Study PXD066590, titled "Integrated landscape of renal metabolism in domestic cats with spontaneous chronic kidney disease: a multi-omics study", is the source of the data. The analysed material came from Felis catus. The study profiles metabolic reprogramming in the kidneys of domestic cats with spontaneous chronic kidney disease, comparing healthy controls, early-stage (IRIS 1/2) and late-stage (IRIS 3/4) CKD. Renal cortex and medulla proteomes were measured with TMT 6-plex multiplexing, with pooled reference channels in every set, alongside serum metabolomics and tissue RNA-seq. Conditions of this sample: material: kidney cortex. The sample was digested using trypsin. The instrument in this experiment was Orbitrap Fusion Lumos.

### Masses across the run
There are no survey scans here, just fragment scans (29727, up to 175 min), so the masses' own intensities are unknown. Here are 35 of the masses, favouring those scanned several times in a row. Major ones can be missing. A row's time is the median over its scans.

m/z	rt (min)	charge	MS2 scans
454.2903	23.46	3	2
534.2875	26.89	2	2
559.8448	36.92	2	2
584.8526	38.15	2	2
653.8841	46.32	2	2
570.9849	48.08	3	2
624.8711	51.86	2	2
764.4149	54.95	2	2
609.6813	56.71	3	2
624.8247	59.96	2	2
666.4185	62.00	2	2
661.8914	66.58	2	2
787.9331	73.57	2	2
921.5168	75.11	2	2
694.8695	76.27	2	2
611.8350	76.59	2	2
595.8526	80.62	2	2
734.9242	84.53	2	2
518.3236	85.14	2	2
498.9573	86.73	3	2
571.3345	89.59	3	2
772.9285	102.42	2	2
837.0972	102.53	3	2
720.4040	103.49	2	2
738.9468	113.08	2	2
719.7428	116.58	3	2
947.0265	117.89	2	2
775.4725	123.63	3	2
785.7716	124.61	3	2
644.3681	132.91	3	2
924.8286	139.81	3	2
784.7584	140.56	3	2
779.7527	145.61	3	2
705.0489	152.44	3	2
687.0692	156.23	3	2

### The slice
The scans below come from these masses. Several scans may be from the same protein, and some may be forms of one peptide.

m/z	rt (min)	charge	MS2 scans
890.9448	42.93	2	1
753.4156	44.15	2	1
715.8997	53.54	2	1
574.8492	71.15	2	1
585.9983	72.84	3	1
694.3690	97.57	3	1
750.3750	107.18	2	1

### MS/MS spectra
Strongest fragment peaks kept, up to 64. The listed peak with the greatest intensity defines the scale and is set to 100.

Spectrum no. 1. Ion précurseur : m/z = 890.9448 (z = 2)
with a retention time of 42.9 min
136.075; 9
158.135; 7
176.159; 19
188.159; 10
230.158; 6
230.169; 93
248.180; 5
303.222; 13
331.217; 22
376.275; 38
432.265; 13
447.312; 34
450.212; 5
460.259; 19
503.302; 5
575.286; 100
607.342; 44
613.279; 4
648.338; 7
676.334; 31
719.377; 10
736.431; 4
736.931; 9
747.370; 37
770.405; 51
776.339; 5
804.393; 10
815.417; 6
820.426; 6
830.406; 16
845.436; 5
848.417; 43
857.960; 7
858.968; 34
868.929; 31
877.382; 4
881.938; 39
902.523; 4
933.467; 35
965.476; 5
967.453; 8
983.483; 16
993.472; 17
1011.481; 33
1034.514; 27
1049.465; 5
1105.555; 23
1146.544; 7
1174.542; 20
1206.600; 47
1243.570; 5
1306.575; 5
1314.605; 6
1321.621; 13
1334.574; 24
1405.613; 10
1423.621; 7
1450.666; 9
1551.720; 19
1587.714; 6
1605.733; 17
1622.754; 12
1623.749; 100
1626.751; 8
Annotation:
* 376.275 = y1 +K(tmt)
* 447.312 = y2 +A
* 607.342 = y3 +C(cam)
* 770.405 = y4 +Y
* 933.467 = y5 +Y
* 1034.514 = y6 +T
* 1105.555 = y7 +A
* 1206.600 = y8 +T
* 1321.621 = y9 +D
* 1450.666 = y10 +E
* 331.217 = b1 +(tmt)-T
* 460.259 = b2 +E
* 575.286 = b3 +D
* 676.334 = b4 +T
* 747.370 = b5 +A
* 848.417 = b6 +T
* 1011.481 = b7 +Y
* 1174.542 = b8 +Y
* 1334.574 = b9 +C(cam)
* 1405.613 = b10 +A
* 830.406 = b6-18
* 993.472 = b7-18
* 303.222 = a1
* 432.265 = a2
* 648.338 = a4
* 719.377 = a5
* 820.426 = a6
* 983.483 = a7
* 1146.544 = a8
* 1306.575 = a9
* 881.938 = precursor-18^2
* 136.075 = immonium Y
* 230.169 = whole tag
Candidate: (tmt)-TEDTATYYC(cam)AK(tmt)
Confidence: almost certain, 99%
Alternatives: none close

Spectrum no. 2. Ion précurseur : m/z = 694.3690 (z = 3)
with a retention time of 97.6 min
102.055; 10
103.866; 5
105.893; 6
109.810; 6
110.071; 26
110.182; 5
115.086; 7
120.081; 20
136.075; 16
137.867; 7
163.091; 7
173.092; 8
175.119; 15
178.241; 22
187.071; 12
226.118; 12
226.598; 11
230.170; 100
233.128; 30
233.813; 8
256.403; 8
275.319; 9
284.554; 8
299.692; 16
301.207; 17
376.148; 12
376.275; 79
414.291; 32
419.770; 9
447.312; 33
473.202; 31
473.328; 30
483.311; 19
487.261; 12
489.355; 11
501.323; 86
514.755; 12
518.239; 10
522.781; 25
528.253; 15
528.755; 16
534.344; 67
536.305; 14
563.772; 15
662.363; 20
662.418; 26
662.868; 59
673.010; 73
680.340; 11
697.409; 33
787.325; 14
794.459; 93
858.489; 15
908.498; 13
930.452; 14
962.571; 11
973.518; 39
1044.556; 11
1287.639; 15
Annotation:
* 376.275 = y1 +K(tmt)
* 447.312 = y2 +A
* 534.344 = y3 +S
* 697.409 = y4 +Y
* 794.459 = y5 +P
* 908.498 = y6 +N
* 301.207 = b1 +(tmt)-A
* 414.291 = b2 +L
* 501.323 = b3 +S
* 858.489 = b6 +PPY
* 973.518 = b7 +D
* 1044.556 = b8 +A
* 1287.639 = b10 +EN
* 483.311 = b3-18
* 473.328 = a3
* 187.071 = int(DA)
* 376.148 = int(PYD)
* 473.202 = int(PPYD)
* 102.055 = immonium E
* 136.075 = immonium Y
* 230.170 = whole tag
Candidate: (tmt)-ALSPPYDAENPYSAK(tmt)
Confidence: almost certain, 99%
Alternatives: none close

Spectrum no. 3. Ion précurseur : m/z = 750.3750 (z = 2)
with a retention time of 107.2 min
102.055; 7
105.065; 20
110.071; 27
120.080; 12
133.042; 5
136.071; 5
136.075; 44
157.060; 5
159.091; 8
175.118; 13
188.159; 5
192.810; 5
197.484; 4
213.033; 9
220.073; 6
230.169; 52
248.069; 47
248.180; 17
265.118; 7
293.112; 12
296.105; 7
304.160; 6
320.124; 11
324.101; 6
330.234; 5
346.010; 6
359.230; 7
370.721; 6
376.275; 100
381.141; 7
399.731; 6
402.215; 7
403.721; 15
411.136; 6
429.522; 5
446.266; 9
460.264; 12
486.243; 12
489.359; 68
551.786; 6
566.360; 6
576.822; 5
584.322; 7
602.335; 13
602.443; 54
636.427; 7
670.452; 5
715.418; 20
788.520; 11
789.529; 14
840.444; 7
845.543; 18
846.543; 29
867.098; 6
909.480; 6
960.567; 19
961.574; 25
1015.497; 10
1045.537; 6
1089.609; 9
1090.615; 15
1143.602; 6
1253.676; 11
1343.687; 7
Annotation: -
Candidate: not identified

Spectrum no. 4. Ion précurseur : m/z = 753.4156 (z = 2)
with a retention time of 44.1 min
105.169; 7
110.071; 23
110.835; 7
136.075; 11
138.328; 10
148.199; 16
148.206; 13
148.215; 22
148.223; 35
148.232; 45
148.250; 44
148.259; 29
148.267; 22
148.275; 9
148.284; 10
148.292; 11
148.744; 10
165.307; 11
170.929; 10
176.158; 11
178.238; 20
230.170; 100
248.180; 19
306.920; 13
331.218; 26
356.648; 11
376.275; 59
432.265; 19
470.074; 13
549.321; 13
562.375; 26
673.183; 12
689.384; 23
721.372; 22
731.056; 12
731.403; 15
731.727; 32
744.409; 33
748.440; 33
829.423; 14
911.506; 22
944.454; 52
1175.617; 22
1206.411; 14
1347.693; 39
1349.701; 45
Annotation:
* 376.275 = y1 +K(tmt)
* 562.375 = y3 +SV
* 748.440 = y5 +AD
* 911.506 = y6 +Y
* 1175.617 = y8 +TY
* 331.218 = b1 +(tmt)-T
* 432.265 = b2 +T
* 829.423 = b5 +YYA
* 944.454 = b6 +D
* 744.409 = precursor-18^2
* 136.075 = immonium Y
* 230.170 = whole tag
Candidate: (tmt)-TTYYADSVK(tmt)
Confidence: almost certain, 99%
Alternatives: none close

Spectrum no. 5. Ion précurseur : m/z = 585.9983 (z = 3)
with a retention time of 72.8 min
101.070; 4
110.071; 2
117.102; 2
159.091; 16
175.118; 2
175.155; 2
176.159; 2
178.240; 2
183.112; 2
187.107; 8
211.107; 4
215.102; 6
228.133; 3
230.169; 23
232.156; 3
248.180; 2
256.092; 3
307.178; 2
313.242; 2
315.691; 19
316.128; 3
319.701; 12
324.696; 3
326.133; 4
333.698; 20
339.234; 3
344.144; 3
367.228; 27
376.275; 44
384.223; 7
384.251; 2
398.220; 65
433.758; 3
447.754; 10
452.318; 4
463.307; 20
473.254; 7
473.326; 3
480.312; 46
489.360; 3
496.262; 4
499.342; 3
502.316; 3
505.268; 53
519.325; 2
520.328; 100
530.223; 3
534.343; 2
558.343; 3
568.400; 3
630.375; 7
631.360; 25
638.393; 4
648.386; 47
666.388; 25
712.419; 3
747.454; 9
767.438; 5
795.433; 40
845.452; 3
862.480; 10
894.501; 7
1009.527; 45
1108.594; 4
Annotation:
* 376.275 = y1 +K(tmt)
* 463.307 = y2 +S
* 232.156 = y2^2
* 520.328 = y3 +G
* 648.386 = y4 +Q
* 324.696 = y4^2
* 747.454 = y5 +V
* 862.480 = y6 +D
* 367.228 = b1 +(tmt)-H
* 480.312 = b2 +L
* 666.388 = b3 +W
* 333.698 = b3^2
* 795.433 = b4 +E
* 398.220 = b4^2
* 894.501 = b5 +V
* 447.754 = b5^2
* 1009.527 = b6 +D
* 505.268 = b6^2
* 1108.594 = b7 +V
* 502.316 = y3-18
* 630.375 = y4-18
* 631.360 = y4-17
* 315.691 = y4-18^2
* 845.452 = y6-17
* 496.262 = b6-18^2
* 339.234 = a1
* 452.318 = a2
* 638.393 = a3
* 767.438 = a4
* 187.107 = int(VD-28)
* 215.102 = int(VD)
* 228.133 = int(VQ)
* 316.128 = int(WE)
* 326.133 = int(EVD-18)
* 344.144 = int(EVD)
* 530.223 = int(WEVD)
* 101.070 = immonium Q
* 110.071 = immonium H
* 159.091 = immonium W
* 230.169 = whole tag
Candidate: (tmt)-HLWEVDVQGSK(tmt)
Confidence: almost certain, 99%
Alternatives: none close

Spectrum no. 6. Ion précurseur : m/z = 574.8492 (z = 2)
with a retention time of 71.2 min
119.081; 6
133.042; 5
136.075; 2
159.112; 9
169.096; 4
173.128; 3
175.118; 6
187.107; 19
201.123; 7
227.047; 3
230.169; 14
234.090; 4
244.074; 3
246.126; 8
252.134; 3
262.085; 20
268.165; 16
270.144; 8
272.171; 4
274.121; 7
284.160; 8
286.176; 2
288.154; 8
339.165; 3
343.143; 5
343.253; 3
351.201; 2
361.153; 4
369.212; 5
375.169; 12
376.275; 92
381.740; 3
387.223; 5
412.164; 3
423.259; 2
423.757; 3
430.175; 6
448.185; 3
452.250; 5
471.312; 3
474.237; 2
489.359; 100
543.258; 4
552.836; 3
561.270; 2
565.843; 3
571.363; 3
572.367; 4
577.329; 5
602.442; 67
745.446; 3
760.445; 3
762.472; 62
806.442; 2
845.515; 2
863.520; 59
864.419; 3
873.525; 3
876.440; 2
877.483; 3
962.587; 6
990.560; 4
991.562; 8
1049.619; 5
Annotation:
* 376.275 = y1 +K(tmt)
* 489.359 = y2 +I
* 602.442 = y3 +L
* 762.472 = y4 +C(cam)
* 381.740 = y4^2
* 863.520 = y5 +T
* 962.587 = y6 +V
* 1049.619 = y7 +S
* 187.107 = b2 +VS
* 286.176 = b3 +V
* 387.223 = b4 +T
* 745.446 = y4-17
* 845.515 = y5-18
* 423.259 = y5-18^2
* 169.096 = b2-18
* 268.165 = b3-18
* 369.212 = b4-18
* 159.112 = a2
* 565.843 = precursor-18^2
* 173.128 = int(VT-28)
* 201.123 = int(VT)
* 234.090 = int(TC(cam)-28)
* 244.074 = int(TC(cam)-18)
* 246.126 = int(C(cam)L-28)
* 262.085 = int(TC(cam))
* 270.144 = int(SVT-18)
* 274.121 = int(C(cam)L)
* 288.154 = int(SVT)
* 343.143 = int(VTC(cam)-18)
* 361.153 = int(VTC(cam))
* 375.169 = int(TC(cam)L)
* 448.185 = int(SVTC(cam))
* 474.237 = int(VTC(cam)L)
* 133.042 = immonium C(cam)
* 230.169 = whole tag
Candidate: VSVTC(cam)LIK(tmt)
Confidence: almost certain, 99%
Alternatives: none close

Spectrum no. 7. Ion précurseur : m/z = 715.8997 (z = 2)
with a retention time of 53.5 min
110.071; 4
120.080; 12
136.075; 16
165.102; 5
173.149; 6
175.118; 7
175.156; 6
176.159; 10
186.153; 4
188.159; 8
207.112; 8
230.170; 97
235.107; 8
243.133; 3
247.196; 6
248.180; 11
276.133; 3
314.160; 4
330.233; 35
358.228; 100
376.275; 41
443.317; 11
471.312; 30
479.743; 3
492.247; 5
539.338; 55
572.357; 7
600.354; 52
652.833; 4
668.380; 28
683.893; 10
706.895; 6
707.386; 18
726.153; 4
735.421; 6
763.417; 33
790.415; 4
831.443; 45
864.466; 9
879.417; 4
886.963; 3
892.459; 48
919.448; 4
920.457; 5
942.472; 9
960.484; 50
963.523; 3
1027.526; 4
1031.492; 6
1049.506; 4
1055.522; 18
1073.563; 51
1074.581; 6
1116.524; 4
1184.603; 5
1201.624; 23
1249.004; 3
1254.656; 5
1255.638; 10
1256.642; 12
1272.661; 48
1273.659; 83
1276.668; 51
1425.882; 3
Annotation:
* 376.275 = y1 +K(tmt)
* 539.338 = y2 +Y
* 668.380 = y3 +E
* 831.443 = y4 +Y
* 960.484 = y5 +E
* 1073.563 = y6 +I
* 358.228 = b1 +(tmt)-Q
* 471.312 = b2 +I
* 600.354 = b3 +E
* 763.417 = b4 +Y
* 892.459 = b5 +E
* 1055.522 = b6 +Y
* 942.472 = y5-18
* 330.233 = a1
* 443.317 = a2
* 572.357 = a3
* 735.421 = a4
* 864.466 = a5
* 1027.526 = a6
* 706.895 = precursor-18^2
* 707.386 = precursor-17^2
* 243.133 = int(IE)
* 136.075 = immonium Y
* 230.170 = whole tag
Candidate: (tmt)-QIEYEYK(tmt)
Confidence: almost certain, 99%
Alternatives: none close

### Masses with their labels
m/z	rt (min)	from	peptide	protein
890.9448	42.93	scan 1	(tmt)-TEDTATYYC(cam)AK(tmt)	Ig-like domain-containing protein (A0ABI7Y1J8)
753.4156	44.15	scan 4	(tmt)-TTYYADSVK(tmt)	a variant or close relative of Ig-like domain-containing protein (A0ABI7Y1J8)
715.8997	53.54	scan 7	(tmt)-QIEYEYK(tmt)	LMNB1
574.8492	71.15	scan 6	VSVTC(cam)LIK(tmt)	a variant or close relative of Ig-like domain-containing protein (A0ABI7Y1J8)
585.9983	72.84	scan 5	(tmt)-HLWEVDVQGSK(tmt)	ASL
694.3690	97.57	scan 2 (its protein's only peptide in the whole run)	(tmt)-ALSPPYDAENPYSAK(tmt)	NTN4 (rests on one peptide)
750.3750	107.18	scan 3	unknown	-

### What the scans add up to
- Scans 1, 4 and 6: 3 peptides of Ig-like domain-containing protein (A0ABI7Y1J8) or of its close relatives.